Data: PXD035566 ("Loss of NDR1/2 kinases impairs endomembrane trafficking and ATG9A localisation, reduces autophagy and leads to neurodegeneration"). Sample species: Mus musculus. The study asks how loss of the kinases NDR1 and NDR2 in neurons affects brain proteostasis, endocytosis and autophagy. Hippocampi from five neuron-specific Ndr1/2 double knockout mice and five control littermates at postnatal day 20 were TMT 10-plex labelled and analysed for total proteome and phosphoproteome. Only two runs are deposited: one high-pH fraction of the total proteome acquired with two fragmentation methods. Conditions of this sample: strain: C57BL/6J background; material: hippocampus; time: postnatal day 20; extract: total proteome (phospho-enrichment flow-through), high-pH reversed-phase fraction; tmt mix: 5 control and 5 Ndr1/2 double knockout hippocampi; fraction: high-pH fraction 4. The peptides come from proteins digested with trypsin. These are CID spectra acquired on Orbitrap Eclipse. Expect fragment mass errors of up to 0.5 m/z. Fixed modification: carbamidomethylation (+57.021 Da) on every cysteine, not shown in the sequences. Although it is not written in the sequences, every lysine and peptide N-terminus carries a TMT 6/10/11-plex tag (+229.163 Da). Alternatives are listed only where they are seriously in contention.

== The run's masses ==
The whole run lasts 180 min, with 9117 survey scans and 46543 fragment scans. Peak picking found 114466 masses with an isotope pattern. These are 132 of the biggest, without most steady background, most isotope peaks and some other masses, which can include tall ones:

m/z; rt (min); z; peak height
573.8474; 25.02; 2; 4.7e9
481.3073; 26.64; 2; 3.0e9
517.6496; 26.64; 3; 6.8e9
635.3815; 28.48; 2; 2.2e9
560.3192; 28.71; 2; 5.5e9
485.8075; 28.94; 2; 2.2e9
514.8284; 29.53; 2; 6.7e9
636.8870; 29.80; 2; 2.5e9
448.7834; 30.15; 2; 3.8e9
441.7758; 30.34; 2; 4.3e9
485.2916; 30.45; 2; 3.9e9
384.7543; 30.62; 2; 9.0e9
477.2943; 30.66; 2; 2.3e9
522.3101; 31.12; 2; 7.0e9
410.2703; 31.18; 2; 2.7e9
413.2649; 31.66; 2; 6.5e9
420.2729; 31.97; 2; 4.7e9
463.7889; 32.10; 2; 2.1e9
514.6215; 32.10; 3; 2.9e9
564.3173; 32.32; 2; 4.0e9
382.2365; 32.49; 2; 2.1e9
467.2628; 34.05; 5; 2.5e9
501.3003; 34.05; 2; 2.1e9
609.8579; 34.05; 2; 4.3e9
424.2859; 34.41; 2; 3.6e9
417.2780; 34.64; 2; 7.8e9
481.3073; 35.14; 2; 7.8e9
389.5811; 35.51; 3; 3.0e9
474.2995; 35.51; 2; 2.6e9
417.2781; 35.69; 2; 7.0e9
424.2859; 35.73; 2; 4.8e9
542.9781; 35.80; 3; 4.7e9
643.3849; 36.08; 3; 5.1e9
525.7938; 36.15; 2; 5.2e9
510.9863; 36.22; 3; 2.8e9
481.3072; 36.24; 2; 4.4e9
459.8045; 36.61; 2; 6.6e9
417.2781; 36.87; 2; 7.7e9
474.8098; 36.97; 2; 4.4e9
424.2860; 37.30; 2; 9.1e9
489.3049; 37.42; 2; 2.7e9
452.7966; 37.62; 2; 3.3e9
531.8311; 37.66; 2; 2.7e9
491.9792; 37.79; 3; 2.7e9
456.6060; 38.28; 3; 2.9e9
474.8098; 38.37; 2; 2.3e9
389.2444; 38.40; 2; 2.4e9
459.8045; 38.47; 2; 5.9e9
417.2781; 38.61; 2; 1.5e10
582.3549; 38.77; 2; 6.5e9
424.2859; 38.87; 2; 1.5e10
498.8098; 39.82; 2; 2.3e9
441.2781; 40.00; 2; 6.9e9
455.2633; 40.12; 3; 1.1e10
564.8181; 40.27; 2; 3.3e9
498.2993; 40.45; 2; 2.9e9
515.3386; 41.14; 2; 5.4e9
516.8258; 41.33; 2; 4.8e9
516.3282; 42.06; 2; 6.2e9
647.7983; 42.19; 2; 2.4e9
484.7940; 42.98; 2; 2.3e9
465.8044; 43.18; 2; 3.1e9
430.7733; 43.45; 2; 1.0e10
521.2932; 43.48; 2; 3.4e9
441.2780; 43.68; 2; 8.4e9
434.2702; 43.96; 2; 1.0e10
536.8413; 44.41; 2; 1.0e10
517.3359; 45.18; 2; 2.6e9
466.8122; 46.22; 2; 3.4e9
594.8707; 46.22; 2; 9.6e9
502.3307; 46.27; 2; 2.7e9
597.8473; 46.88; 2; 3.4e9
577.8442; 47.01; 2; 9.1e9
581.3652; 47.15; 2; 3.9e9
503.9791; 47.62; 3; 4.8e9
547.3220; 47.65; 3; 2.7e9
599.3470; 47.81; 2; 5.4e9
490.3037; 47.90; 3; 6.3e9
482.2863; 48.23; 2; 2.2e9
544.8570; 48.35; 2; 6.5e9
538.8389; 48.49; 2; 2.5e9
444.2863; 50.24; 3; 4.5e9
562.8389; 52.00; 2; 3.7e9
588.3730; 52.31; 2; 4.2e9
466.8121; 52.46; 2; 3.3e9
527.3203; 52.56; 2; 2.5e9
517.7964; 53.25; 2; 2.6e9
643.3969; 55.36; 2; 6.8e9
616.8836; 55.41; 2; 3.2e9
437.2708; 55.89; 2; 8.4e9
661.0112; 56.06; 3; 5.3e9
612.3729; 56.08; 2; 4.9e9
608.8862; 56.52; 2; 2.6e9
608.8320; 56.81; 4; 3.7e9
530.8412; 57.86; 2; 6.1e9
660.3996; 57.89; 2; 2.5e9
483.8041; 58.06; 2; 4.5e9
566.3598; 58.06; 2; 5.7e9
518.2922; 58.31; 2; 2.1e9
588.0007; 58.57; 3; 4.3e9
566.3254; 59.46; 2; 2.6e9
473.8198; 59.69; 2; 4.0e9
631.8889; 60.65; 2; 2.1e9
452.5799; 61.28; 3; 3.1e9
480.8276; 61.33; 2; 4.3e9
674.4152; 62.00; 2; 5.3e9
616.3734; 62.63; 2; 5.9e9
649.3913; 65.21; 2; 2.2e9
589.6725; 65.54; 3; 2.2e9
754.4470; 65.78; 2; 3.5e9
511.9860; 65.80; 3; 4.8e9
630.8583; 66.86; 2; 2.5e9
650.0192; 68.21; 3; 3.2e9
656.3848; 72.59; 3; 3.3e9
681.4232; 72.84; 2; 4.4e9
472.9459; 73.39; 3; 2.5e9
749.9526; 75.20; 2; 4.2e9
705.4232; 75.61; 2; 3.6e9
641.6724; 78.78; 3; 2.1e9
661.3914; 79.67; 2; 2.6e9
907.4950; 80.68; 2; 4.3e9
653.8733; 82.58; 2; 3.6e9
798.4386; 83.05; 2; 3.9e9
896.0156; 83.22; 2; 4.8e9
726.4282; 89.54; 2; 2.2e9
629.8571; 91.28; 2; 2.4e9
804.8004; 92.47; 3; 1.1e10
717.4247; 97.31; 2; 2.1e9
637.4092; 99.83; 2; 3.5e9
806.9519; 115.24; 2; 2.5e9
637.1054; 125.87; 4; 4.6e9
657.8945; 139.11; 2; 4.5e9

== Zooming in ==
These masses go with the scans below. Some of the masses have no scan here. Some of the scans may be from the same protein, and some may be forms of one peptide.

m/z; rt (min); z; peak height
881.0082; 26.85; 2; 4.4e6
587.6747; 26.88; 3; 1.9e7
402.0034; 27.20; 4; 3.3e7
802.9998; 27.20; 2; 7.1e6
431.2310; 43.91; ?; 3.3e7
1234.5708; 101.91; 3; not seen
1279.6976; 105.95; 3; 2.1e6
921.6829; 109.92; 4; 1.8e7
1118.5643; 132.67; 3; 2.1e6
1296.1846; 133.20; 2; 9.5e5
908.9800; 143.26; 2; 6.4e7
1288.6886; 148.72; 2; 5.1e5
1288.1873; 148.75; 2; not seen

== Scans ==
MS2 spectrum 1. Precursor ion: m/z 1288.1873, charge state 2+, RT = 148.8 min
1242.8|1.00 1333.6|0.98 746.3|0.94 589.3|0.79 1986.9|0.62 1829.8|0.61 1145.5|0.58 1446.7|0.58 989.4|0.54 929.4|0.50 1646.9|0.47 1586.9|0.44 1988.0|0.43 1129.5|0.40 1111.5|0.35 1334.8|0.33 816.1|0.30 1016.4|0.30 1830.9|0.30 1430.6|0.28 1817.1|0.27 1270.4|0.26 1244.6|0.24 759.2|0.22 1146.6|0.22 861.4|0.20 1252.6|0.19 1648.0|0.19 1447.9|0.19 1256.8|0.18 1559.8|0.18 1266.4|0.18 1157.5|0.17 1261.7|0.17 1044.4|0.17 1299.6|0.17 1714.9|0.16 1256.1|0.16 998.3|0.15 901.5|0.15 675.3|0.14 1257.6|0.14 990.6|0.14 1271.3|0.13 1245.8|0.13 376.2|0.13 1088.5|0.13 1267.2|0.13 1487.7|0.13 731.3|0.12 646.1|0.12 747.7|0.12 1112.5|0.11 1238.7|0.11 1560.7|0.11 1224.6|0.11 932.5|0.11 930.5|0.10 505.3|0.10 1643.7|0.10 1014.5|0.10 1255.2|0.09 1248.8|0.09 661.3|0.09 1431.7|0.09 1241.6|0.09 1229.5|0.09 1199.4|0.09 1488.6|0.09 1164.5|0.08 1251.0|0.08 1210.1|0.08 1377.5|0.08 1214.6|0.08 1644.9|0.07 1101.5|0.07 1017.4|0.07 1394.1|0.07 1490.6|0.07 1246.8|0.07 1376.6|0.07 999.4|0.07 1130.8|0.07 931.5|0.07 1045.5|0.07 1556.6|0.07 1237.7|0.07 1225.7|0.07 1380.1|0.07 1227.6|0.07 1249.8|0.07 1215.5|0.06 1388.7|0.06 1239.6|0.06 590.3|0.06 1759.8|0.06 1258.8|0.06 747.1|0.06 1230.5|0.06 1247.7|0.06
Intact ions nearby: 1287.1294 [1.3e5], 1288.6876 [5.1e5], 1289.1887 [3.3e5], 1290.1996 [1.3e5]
Peptide call: DEDGLGISIIGMGVGADAGLEK
Conf.: 99%
Protein: Neurabin-1 (Ppp1r9a, H3BJD6)
What each peak is: 376.2 y1+ +K; 505.3 y2+ +E; 675.3 y4+ +GL; 746.3 y5+ +A; 861.4 y6+ +D; 932.5 y7+ +A; 989.4 y8+ +G; 1088.5 y9+ +V; 1145.5 y10+ +G; 1333.6 y12+ +GM; 1446.7 y13+ +I; 1559.8 y14+ +I; 1646.9 y15+ +S; 1759.8 y16+ +I; 1986.9 y19+ +GLG; 589.3 b3+ +DED; 646.1 b4+ +G; 759.2 b5+ +L; 816.1 b6+ +G; 929.4 b7+ +I; 1016.4 b8+ +S; 1129.5 b9+ +I; 1242.8 b10+ +I; 1299.6 b11+ +G; 1430.6 b12+ +M; 1487.7 b13+ +G; 1586.9 b14+ +V; 1643.7 b15+ +G; 1714.9 b16+ +A; 1829.8 b17+ +D; 998.3 b8-H2O+; 1111.5 b9-H2O+; 1224.6 b10-H2O+; 731.3 a5+; 901.5 a7+; 1101.5 a9+; 1214.6 a10+; 590.3 b3+ isotope; 930.5 b7+ isotope; 990.6 y8+ isotope; 1017.4 b8+ isotope; 1112.5 b9-H2O+ isotope; 1146.6 y10+ isotope; 1225.7 b10-H2O+ isotope; 1431.7 b12+ isotope; 1447.9 y13+ isotope; 1488.6 b13+ isotope; 1560.7 y14+ isotope; 1644.9 b15+ isotope; 1648.0 y15+ isotope; 1830.9 b17+ isotope; 1988.0 y19+ isotope

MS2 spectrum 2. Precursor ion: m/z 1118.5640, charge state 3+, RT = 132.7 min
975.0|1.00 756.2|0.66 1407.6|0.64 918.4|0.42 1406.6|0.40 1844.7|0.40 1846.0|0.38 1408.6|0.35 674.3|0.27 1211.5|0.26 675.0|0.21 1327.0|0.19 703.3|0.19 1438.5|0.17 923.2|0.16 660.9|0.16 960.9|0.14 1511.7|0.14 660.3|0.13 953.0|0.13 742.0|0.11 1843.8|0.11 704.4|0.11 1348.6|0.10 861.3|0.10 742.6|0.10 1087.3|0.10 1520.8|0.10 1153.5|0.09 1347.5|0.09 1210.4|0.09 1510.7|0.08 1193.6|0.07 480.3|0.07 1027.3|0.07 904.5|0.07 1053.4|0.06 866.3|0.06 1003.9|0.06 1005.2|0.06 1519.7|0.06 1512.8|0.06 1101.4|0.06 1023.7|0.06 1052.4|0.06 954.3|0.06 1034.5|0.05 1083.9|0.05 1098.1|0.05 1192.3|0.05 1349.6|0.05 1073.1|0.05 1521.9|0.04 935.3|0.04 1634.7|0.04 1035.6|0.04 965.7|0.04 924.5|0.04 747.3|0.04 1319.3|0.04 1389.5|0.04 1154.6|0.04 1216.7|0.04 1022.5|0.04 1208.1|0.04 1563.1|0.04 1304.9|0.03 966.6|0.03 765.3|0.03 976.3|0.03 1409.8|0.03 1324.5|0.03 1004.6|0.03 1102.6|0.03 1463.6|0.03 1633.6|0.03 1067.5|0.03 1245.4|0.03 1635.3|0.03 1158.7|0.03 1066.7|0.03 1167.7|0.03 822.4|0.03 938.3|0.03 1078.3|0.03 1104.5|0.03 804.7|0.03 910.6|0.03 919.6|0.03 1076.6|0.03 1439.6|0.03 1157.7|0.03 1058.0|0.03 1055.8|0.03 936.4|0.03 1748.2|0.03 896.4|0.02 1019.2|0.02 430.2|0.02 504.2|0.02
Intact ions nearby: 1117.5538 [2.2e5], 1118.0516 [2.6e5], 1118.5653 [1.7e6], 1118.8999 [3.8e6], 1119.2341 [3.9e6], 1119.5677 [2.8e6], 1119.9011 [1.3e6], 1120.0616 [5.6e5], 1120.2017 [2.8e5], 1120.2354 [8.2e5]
Peptide call: AESADYSVTGHYPLNLPSVTVTNLDTFGR
Conf.: 99%
Protein: Neurabin-1 (Ppp1r9a, H3BJD6)
What each peak is: 822.4 y7+; 923.2 y8+ +T; 1406.6 y13+; 1519.7 y14+ +L; 1633.6 y15+ +N; 1843.8 y17+ +PL; 1003.9 y18++ +Y; 430.2 b2+ +AE; 703.3 b5+ +SAD; 866.3 b6+ +Y; 953.0 b7+ +S; 1052.4 b8+ +V; 1153.5 b9+ +T; 1210.4 b10+ +G; 1347.5 b11+ +H; 674.3 b11++; 1510.7 b12+ +Y; 756.2 b12++; 861.3 b14++ +PL; 918.4 b15++ +N; 1389.5 y13-NH3+; 675.0 a5+; 704.4 b5+ isotope; 1154.6 b9+ isotope

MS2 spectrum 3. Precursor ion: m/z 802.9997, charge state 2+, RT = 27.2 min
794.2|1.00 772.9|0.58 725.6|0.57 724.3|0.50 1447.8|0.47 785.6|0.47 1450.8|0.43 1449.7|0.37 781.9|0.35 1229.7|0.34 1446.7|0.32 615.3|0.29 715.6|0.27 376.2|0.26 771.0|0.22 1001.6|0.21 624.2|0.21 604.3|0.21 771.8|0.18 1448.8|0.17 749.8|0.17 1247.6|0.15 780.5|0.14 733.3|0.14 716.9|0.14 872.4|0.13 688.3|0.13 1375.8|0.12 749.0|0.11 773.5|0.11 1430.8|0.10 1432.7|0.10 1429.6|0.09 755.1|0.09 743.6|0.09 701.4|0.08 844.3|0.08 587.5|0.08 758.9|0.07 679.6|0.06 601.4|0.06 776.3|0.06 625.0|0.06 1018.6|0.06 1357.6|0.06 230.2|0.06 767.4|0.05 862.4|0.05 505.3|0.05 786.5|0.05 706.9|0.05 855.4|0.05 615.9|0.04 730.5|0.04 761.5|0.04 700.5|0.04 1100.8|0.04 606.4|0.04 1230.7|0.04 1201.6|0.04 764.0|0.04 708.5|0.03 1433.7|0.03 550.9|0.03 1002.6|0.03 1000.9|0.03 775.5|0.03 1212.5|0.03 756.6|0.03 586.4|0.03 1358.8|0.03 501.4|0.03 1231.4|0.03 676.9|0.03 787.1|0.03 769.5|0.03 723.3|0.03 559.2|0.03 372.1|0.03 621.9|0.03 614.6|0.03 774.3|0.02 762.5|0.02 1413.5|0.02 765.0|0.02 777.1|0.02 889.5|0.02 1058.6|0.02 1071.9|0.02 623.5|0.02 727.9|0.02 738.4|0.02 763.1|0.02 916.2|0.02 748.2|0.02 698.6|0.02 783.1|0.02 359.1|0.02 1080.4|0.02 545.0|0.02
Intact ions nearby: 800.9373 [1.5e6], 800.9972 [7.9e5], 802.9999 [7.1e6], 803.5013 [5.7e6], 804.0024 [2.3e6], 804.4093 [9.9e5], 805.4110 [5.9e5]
Peptide call: KREEVEK
Conf.: 98%
Protein: Neurabin-1 (Ppp1r9a, H3BJD6)
What each peak is: 376.2 y1+ +K; 505.3 y2+ +E; 604.3 y3+ +V; 733.3 y4+ +E; 862.4 y5+ +E; 1018.6 y6+ +R; 743.6 b2+ +KR; 872.4 b3+ +E; 1001.6 b4+ +E; 1100.8 b5+ +V; 1229.7 b6+ +E; 615.3 b6++; 359.1 y1-NH3+; 586.4 y3-H2O+; 725.6 b2-H2O+; 855.4 b3-NH3+; 715.6 a2+; 1201.6 a6+; 794.2 p-H2O++; 1002.6 b4+ isotope; 1230.7 b6+ isotope

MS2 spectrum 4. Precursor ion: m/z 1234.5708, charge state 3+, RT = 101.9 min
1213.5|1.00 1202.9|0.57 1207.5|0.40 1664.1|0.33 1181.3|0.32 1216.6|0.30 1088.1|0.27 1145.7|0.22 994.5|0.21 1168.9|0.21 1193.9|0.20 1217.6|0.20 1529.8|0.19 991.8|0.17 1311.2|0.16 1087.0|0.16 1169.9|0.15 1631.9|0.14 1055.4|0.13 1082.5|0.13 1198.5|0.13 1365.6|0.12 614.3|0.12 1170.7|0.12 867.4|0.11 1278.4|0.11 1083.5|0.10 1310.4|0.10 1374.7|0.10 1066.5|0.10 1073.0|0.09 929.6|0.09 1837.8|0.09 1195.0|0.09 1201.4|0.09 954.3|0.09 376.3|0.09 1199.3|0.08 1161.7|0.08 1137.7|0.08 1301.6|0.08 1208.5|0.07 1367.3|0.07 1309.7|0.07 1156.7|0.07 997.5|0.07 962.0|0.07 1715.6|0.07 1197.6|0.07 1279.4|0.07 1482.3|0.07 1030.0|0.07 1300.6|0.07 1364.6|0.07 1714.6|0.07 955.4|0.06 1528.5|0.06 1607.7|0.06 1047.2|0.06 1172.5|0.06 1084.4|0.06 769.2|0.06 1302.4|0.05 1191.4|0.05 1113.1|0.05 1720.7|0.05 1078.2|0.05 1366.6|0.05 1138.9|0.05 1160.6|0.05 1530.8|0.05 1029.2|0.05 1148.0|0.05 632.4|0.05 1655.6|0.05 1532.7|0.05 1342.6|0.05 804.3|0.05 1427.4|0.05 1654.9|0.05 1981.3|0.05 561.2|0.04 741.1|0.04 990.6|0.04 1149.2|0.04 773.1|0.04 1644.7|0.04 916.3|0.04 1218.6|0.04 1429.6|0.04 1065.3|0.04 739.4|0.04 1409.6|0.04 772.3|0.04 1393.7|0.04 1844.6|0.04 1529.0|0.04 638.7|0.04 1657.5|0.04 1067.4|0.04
Peptide call: MTVAHM(ox)WFDN(deam)QIHEADTTEDQSGATFDK as its M+1 isotope
Conf.: 50%
Other candidates: MTVAHM(ox)WFDNQ(deam)IHEADTTEDQSGATFDK as its M+1 isotope, 35%
Protein: Sodium/potassium-transporting ATPase subunit alpha-2 (Atp1a2, Q6PIE5)
What each peak is for the leading candidate: 376.3 y1+ +K; 739.4 y4+ +TFD; 867.4 y6+ +GA; 954.3 y7+ +S; 1082.5 y8+ +Q; 1197.6 y9+ +D; 1168.9 y19++; 561.2 b3+ +MTV; 632.4 b4+ +A; 916.3 b6+ +HM(ox); 1364.6 b9+ +WFD; 1607.7 b11+ +N(deam)Q; 804.3 b11++; 1720.7 b12+ +I; 929.6 b13++ +H; 1087.0 b16++ +EAD; 1137.7 b17++ +T; 1310.4 b20++ +TED; 614.3 b4-H2O+; 1365.6 b21-NH3++ or b21-H2O++; 955.4 y7+ isotope; 1083.5 y8+ isotope

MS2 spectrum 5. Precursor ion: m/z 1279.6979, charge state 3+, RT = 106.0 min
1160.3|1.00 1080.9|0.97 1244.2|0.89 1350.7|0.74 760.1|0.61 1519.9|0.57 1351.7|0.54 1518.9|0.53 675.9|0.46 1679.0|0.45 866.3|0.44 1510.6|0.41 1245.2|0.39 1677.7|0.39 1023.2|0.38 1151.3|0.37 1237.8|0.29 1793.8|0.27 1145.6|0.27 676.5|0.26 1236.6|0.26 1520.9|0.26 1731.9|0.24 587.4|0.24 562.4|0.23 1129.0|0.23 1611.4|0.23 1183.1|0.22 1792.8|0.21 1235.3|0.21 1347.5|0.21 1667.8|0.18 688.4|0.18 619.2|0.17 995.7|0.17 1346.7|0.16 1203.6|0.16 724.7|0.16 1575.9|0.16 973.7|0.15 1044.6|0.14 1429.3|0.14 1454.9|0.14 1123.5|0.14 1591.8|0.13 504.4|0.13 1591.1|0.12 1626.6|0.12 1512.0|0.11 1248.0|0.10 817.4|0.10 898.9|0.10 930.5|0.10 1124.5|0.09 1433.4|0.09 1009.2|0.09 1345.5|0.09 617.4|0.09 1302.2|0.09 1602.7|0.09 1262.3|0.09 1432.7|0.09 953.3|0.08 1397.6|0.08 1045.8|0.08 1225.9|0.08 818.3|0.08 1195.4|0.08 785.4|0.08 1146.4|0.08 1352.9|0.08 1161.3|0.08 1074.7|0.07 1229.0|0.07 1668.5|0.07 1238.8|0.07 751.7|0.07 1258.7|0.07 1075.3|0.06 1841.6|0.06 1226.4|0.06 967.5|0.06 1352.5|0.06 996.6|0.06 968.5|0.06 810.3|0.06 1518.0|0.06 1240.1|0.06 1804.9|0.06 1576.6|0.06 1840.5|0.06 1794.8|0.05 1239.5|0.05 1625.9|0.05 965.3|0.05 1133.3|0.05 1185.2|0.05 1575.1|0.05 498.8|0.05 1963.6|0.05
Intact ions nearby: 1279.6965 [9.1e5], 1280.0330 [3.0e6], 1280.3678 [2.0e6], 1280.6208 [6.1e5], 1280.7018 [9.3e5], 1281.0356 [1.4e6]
Peptide call: KPTPIQLNPAPDGSAVN(deam)GTSSAETNLEALQK
Conf.: 95%
Protein: Dual specificity mitogen-activated protein kinase kinase 1 (Map2k1, P31938)
What each peak is: 504.4 y2+ +QK; 617.4 y3+ +L; 688.4 y4+ +A; 817.4 y5+ +E; 930.5 y6+ +L; 1044.6 y7+ +N; 1145.6 y8+ +T; 1345.5 y10+ +AE; 1432.7 y11+ +S; 1519.9 y12+ +S; 1677.7 y14+ +GT; 1792.8 y15+ +N(deam); 1160.3 y21++; 1195.4 y22++ +A; 1244.2 y23++ +P; 1625.9 y30++; 587.4 b1+ +K; 785.4 b3+ +PT; 995.7 b5+ +PI; 1123.5 b6+ +Q; 562.4 b6++; 1236.6 b7+ +L; 619.2 b7++; 1350.7 b8+ +N; 675.9 b8++; 724.7 b9++ +P; 1518.9 b10+ +A; 760.1 b10++; 866.3 b12++ +PD; 973.7 b15++ +GSA; 1023.2 b16++ +V; 1080.9 b17++ +N(deam); 1203.6 b20++ +GTS; 1346.7 b23++ +SAE; 1397.6 b24++ +T; 1510.6 b26++ +NL; 1575.1 b27++ +E; 1667.8 b29++ +AL; 1731.9 b30++ +Q; 1237.8 b21-H2O++; 967.5 a5+; 996.6 b5+ isotope; 1045.8 y7+ isotope; 1124.5 b6+ isotope; 1146.4 y8+ isotope; 1351.7 b8+ isotope; 1520.9 y12+ isotope; 1793.8 y15+ isotope

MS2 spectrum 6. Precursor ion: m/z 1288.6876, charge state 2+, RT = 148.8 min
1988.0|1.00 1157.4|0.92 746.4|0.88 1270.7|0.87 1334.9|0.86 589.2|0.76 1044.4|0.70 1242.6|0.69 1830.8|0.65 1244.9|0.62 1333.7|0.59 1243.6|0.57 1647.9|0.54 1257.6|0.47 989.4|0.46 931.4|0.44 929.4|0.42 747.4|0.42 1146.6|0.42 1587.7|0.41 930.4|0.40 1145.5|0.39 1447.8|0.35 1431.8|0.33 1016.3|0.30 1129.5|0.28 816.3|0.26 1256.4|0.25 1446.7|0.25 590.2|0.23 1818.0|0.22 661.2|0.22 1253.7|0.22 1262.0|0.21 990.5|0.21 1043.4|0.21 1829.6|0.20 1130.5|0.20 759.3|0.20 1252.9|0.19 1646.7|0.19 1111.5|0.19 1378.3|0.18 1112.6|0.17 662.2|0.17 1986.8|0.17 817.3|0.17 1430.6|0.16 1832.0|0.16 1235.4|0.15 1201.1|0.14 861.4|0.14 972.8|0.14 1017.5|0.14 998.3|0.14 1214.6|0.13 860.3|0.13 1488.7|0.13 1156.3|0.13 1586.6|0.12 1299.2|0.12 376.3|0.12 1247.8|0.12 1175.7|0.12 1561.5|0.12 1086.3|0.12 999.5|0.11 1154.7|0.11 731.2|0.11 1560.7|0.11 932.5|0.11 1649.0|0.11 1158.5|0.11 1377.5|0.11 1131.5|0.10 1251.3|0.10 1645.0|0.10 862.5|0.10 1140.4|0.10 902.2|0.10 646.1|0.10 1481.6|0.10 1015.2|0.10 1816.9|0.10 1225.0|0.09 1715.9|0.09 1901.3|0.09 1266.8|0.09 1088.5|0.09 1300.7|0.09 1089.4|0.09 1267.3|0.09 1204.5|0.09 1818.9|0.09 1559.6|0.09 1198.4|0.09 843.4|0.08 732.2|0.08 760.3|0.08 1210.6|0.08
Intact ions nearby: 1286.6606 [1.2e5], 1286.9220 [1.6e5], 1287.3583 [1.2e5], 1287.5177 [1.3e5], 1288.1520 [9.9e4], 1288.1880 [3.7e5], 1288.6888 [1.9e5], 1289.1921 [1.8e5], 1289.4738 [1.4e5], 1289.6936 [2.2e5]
Peptide call: DEDGLGISIIGMGVGADAGLEK as its M+1 isotope
Conf.: 99%
Protein: Neurabin-1 (Ppp1r9a, H3BJD6)
What each peak is: 746.4 y5+; 861.4 y6+ +D; 989.4 y8+ +GA; 1088.5 y9+ +V; 1145.5 y10+ +G; 1333.7 y12+ +GM; 1446.7 y13+ +I; 1559.6 y14+ +I; 1646.7 y15+ +S; 1816.9 y17+ +GI; 589.2 b3+ +DED; 646.1 b4+ +G; 759.3 b5+ +L; 816.3 b6+ +G; 929.4 b7+ +I; 1016.3 b8+ +S; 1129.5 b9+ +I; 1242.6 b10+ +I; 1430.6 b12+ +GM; 1586.6 b14+ +GV; 843.4 y6-H2O+; 998.3 b8-H2O+; 1111.5 b9-H2O+; 731.2 a5+; 1214.6 a10+; 590.2 b3+ isotope; 747.4 y5+ isotope; 760.3 b5+ isotope; 817.3 b6+ isotope; 990.5 y8+ isotope; 1017.5 b8+ isotope; 1130.5 b9+ isotope; 1243.6 b10+ isotope

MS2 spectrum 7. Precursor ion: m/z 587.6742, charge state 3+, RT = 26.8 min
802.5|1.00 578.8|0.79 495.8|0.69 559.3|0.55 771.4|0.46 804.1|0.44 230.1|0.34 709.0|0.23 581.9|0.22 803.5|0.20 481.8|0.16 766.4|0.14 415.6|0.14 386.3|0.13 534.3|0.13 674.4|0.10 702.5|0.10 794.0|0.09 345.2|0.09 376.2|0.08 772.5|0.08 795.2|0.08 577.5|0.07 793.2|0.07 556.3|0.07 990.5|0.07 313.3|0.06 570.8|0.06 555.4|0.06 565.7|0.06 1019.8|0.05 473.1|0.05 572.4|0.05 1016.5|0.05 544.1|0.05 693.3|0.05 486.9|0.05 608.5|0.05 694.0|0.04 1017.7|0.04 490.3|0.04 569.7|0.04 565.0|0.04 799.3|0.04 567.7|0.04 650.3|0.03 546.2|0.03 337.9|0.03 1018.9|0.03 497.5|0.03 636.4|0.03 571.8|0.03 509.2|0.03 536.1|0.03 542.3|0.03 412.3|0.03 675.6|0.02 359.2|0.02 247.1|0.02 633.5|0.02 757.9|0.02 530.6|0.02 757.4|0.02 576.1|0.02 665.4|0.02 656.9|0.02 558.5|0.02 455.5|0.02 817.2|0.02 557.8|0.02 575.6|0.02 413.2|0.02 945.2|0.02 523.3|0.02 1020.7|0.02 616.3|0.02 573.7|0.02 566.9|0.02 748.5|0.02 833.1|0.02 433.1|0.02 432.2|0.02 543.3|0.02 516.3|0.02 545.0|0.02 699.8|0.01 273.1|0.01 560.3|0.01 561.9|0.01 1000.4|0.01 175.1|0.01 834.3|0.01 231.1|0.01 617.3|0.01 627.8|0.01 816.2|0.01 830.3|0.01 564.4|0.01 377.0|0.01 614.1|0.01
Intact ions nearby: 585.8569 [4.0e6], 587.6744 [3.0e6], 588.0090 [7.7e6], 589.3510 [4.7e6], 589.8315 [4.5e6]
Peptide call: DSNSKPPSNK
Conf.: 99%
Protein: Neurabin-1 (Ppp1r9a, H3BJD6)
What each peak is: 376.2 y1+ +K; 490.3 y2+ +N; 577.5 y3+ +S; 674.4 y4+ +P; 771.4 y5+ +P; 386.3 y5++; 565.0 y6++ +K; 608.5 y7++ +S; 665.4 y8++ +N; 709.0 y9++ +S; 345.2 b1+ +D; 546.2 b3+ +SN; 990.5 b5+ +SK; 495.8 b5++; 636.4 b8++ +PPS; 693.3 b9++ +N; 359.2 y1-NH3+; 559.3 y3-H2O+; 581.9 p-H2O+++; 560.3 y3-H2O+ isotope; 772.5 y5+ isotope

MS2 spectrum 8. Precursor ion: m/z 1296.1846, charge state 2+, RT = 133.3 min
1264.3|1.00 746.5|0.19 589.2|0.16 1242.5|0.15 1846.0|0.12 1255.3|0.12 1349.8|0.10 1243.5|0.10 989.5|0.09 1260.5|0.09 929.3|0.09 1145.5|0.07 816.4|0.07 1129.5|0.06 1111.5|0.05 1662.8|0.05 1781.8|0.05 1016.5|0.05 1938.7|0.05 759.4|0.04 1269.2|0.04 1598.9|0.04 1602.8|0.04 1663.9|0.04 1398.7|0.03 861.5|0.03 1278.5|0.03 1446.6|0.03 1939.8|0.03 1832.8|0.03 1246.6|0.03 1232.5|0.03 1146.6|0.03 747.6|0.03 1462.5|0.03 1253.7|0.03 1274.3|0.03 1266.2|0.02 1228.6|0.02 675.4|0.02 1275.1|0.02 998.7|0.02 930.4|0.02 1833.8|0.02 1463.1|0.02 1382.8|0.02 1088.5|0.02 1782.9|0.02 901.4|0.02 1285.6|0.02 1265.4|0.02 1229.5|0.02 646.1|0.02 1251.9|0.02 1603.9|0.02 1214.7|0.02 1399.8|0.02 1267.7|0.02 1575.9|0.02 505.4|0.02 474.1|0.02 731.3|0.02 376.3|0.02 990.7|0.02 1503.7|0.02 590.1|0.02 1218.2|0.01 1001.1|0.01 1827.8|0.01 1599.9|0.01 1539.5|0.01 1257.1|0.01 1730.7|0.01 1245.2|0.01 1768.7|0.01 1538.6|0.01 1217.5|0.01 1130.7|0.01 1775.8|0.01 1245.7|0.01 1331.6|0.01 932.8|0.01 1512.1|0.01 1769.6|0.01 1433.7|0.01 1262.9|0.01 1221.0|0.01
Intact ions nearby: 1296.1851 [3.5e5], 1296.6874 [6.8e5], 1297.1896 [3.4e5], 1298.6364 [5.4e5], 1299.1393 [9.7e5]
Compared with scan 1, this peptide measures about 15.99 Da heavier. The peaks in common include scan 1's b8+, b9+, b10+, y4+, y5+, y6+, y8+ and y10+. Shifted by that mass: that scan's b12+ to 1446.6, b14+ to 1602.8, b17+ to 1846.0, y12+ to 1349.8, y15+ to 1662.8.
Peptide call: DEDGLGISIIGM(ox)GVGADAGLEK
Conf.: 99%
Protein: Neurabin-1 (Ppp1r9a, H3BJD6)
What each peak is: 675.4 y4+; 746.5 y5+ +A; 861.5 y6+ +D; 989.5 y8+ +GA; 1145.5 y10+ +GV; 1349.8 y12+ +GM(ox); 1662.8 y15+ +SII; 1832.8 y17+ +GI; 589.2 b3+ +DED; 759.4 b5+ +GL; 816.4 b6+ +G; 929.3 b7+ +I; 1016.5 b8+ +S; 1129.5 b9+ +I; 1242.5 b10+ +I; 1446.6 b12+ +GM(ox); 1602.8 b14+ +GV; 1846.0 b17+ +GAD; 1111.5 b9-H2O+; 590.1 b3+ isotope; 747.6 y5+ isotope; 930.4 b7+ isotope; 990.7 y8+ isotope; 1146.6 y10+ isotope; 1243.5 b10+ isotope; 1603.9 b14+ isotope; 1663.9 y15+ isotope; 1833.8 y17+ isotope

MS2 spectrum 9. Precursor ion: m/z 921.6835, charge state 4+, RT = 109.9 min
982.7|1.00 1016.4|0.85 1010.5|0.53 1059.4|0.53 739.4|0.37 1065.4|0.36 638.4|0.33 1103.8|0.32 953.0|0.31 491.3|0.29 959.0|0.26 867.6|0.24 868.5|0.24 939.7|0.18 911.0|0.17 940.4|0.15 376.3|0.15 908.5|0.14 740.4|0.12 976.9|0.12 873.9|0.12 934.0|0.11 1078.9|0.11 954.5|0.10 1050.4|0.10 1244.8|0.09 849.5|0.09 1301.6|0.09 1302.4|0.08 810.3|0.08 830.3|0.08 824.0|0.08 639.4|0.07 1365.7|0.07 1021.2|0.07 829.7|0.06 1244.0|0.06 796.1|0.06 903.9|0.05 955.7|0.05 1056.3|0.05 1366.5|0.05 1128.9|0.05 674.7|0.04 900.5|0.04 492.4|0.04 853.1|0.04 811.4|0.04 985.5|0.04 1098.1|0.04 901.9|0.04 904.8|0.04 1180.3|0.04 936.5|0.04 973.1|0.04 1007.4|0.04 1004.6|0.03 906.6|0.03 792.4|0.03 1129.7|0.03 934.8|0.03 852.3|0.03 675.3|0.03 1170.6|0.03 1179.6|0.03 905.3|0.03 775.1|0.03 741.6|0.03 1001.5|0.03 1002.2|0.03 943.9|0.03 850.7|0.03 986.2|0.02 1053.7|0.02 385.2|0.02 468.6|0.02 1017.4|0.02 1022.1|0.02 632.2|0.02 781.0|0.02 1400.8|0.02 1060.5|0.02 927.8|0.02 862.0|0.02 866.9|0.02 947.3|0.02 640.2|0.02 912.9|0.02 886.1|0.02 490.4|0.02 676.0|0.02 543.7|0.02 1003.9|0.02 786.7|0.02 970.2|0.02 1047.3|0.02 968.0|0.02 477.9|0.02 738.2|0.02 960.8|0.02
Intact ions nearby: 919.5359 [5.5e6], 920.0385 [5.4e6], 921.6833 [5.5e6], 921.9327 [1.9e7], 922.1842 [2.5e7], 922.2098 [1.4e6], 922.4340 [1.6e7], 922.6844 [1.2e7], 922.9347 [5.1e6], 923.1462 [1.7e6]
Peptide call: MTVAHMWFDNQIHEADTTEDQSGATFDK
Conf.: 99%
Protein: Sodium/potassium-transporting ATPase subunit alpha-2 (Atp1a2, Q6PIE5)
What each peak is: 376.3 y1+ +K; 491.3 y2+ +D; 638.4 y3+ +F; 739.4 y4+ +T; 867.6 y6+ +GA; 954.5 y7+ +S; 385.2 b5++; 900.5 b6+ +M; 985.5 b14++; 1078.9 b16++ +AD; 1301.6 b20++; 1365.7 b21++ +Q; 911.0 b21+++; 959.0 b23+++ +SG; 982.7 b24+++ +A; 1016.4 b25+++ +T; 1065.4 b26+++ +F; 1103.8 b27+++ +D; 792.4 y5-H2O+; 936.5 y7-H2O+; 492.4 y2+ isotope; 639.4 y3+ isotope; 740.4 y4+ isotope

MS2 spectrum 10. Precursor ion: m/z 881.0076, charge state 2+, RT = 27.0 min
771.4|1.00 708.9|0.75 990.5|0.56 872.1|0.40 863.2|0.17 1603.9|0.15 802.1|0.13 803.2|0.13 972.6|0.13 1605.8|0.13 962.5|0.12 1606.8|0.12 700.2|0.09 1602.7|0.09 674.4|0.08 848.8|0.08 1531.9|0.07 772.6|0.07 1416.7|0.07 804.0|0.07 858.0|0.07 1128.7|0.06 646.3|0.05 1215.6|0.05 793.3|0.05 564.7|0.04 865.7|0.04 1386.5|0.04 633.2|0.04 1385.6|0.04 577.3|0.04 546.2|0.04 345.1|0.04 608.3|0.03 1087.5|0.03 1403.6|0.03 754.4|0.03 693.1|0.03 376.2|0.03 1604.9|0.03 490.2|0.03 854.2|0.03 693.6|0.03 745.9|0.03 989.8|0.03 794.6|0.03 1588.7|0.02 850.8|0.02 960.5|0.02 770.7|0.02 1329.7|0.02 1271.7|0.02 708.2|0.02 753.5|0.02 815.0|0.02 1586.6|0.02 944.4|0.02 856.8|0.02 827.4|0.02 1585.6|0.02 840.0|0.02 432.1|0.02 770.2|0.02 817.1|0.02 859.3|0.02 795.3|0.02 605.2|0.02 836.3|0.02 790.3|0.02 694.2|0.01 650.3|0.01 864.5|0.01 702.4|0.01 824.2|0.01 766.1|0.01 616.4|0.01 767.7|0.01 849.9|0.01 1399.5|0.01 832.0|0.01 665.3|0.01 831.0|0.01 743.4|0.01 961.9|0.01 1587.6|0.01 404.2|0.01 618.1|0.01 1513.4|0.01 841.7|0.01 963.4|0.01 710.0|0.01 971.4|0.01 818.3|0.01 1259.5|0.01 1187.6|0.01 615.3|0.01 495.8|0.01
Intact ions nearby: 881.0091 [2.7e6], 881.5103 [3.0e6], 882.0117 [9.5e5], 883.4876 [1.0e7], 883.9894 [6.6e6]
Same neutral mass as scan 7, in a different charge state and at about the same time. Recurring here: that scan's y1+, y2+, y3+, y4+, y5+, y6++, y7++ and y9++.
Peptide call: DSNSKPPSNK
Conf.: 99%
Protein: Neurabin-1 (Ppp1r9a, H3BJD6)
What each peak is: 376.2 y1+ +K; 490.2 y2+ +N; 577.3 y3+ +S; 674.4 y4+ +P; 771.4 y5+ +P; 1128.7 y6+ +K; 564.7 y6++; 1215.6 y7+ +S; 608.3 y7++; 1329.7 y8+ +N; 1416.7 y9+ +S; 708.9 y9++; 345.1 b1+ +D; 546.2 b3+ +SN; 633.2 b4+ +S; 990.5 b5+ +K; 1087.5 b6+ +P; 1271.7 b8+ +PS; 1385.6 b9+ +N; 753.5 y5-H2O+; 754.4 y5-NH3+; 700.2 y9-H2O++; 972.6 b5-H2O+; 962.5 a5+; 872.1 p-H2O++; 772.6 y5+ isotope; 1386.5 b9+ isotope

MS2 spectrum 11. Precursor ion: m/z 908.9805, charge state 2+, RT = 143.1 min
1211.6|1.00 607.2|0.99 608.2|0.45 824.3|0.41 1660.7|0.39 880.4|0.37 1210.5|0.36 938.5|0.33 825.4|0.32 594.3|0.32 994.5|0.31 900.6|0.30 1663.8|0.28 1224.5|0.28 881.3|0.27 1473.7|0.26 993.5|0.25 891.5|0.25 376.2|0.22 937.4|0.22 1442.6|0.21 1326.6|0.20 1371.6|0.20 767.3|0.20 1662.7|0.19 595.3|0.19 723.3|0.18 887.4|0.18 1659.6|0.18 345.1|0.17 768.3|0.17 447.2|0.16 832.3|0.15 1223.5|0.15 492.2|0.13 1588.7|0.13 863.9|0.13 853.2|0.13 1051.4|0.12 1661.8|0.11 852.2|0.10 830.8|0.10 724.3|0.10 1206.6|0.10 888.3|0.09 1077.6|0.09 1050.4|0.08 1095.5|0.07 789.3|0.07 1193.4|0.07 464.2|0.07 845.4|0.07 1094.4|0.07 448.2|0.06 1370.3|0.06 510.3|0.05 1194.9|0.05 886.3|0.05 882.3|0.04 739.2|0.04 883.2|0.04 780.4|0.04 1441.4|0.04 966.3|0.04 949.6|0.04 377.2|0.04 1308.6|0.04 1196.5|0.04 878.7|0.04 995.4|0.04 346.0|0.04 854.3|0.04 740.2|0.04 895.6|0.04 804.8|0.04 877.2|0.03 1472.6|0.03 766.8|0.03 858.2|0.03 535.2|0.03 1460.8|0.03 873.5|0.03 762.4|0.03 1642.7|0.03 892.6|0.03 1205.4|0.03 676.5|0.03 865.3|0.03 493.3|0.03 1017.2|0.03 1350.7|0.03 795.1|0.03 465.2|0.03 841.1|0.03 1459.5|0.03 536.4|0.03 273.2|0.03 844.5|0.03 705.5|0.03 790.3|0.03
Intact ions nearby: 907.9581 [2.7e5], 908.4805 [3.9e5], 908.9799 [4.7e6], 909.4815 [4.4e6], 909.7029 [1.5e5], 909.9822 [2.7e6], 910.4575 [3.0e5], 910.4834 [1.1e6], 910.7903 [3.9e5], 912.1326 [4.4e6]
Peptide call: DFDCIITEFAK
Conf.: 99%
Protein: Leucine-rich glioma-inactivated protein 1 (Lgi1, Q9JIA1)
What each peak is: 376.2 y1+ +K; 447.2 y2+ +A; 594.3 y3+ +F; 723.3 y4+ +E; 824.3 y5+ +T; 937.4 y6+ +I; 1210.5 y8+ +CI; 345.1 b1+ +D; 492.2 b2+ +F; 607.2 b3+ +D; 767.3 b4+ +C; 880.4 b5+ +I; 993.5 b6+ +I; 1094.4 b7+ +T; 1223.5 b8+ +E; 1308.6 y9-NH3+; 464.2 a2+; 739.2 a4+; 377.2 y1+ isotope; 448.2 y2+ isotope; 493.3 b2+ isotope; 608.2 b3+ isotope; 724.3 y4+ isotope; 881.3 b5+ isotope

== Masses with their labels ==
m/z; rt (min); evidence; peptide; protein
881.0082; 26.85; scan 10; DSNSKPPSNK; Ppp1r9a
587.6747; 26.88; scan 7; DSNSKPPSNK; Ppp1r9a
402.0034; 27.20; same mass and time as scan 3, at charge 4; KREEVEK; Ppp1r9a
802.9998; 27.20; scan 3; KREEVEK; Ppp1r9a
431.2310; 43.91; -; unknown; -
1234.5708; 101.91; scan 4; MTVAHM(ox)WFDN(deam)QIHEADTTEDQSGATFDK as its M+1 isotope (uncertain); Atp1a2
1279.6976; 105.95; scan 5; KPTPIQLNPAPDGSAVN(deam)GTSSAETNLEALQK; Map2k1
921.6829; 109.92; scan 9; MTVAHMWFDNQIHEADTTEDQSGATFDK; Atp1a2
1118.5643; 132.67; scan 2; AESADYSVTGHYPLNLPSVTVTNLDTFGR; Ppp1r9a
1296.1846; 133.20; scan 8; DEDGLGISIIGM(ox)GVGADAGLEK; Ppp1r9a
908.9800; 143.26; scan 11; DFDCIITEFAK; Lgi1
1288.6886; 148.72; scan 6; DEDGLGISIIGMGVGADAGLEK as its M+1 isotope; Ppp1r9a
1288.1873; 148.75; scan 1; DEDGLGISIIGMGVGADAGLEK; Ppp1r9a

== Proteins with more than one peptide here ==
- Scans 1, 2, 3, 6, 7, 8 and 10: 4 peptides of Neurabin-1 (Ppp1r9a, H3BJD6). These scans cover residues 223-251, 254-263, 511-532 and 792-798 of its 1292 residues.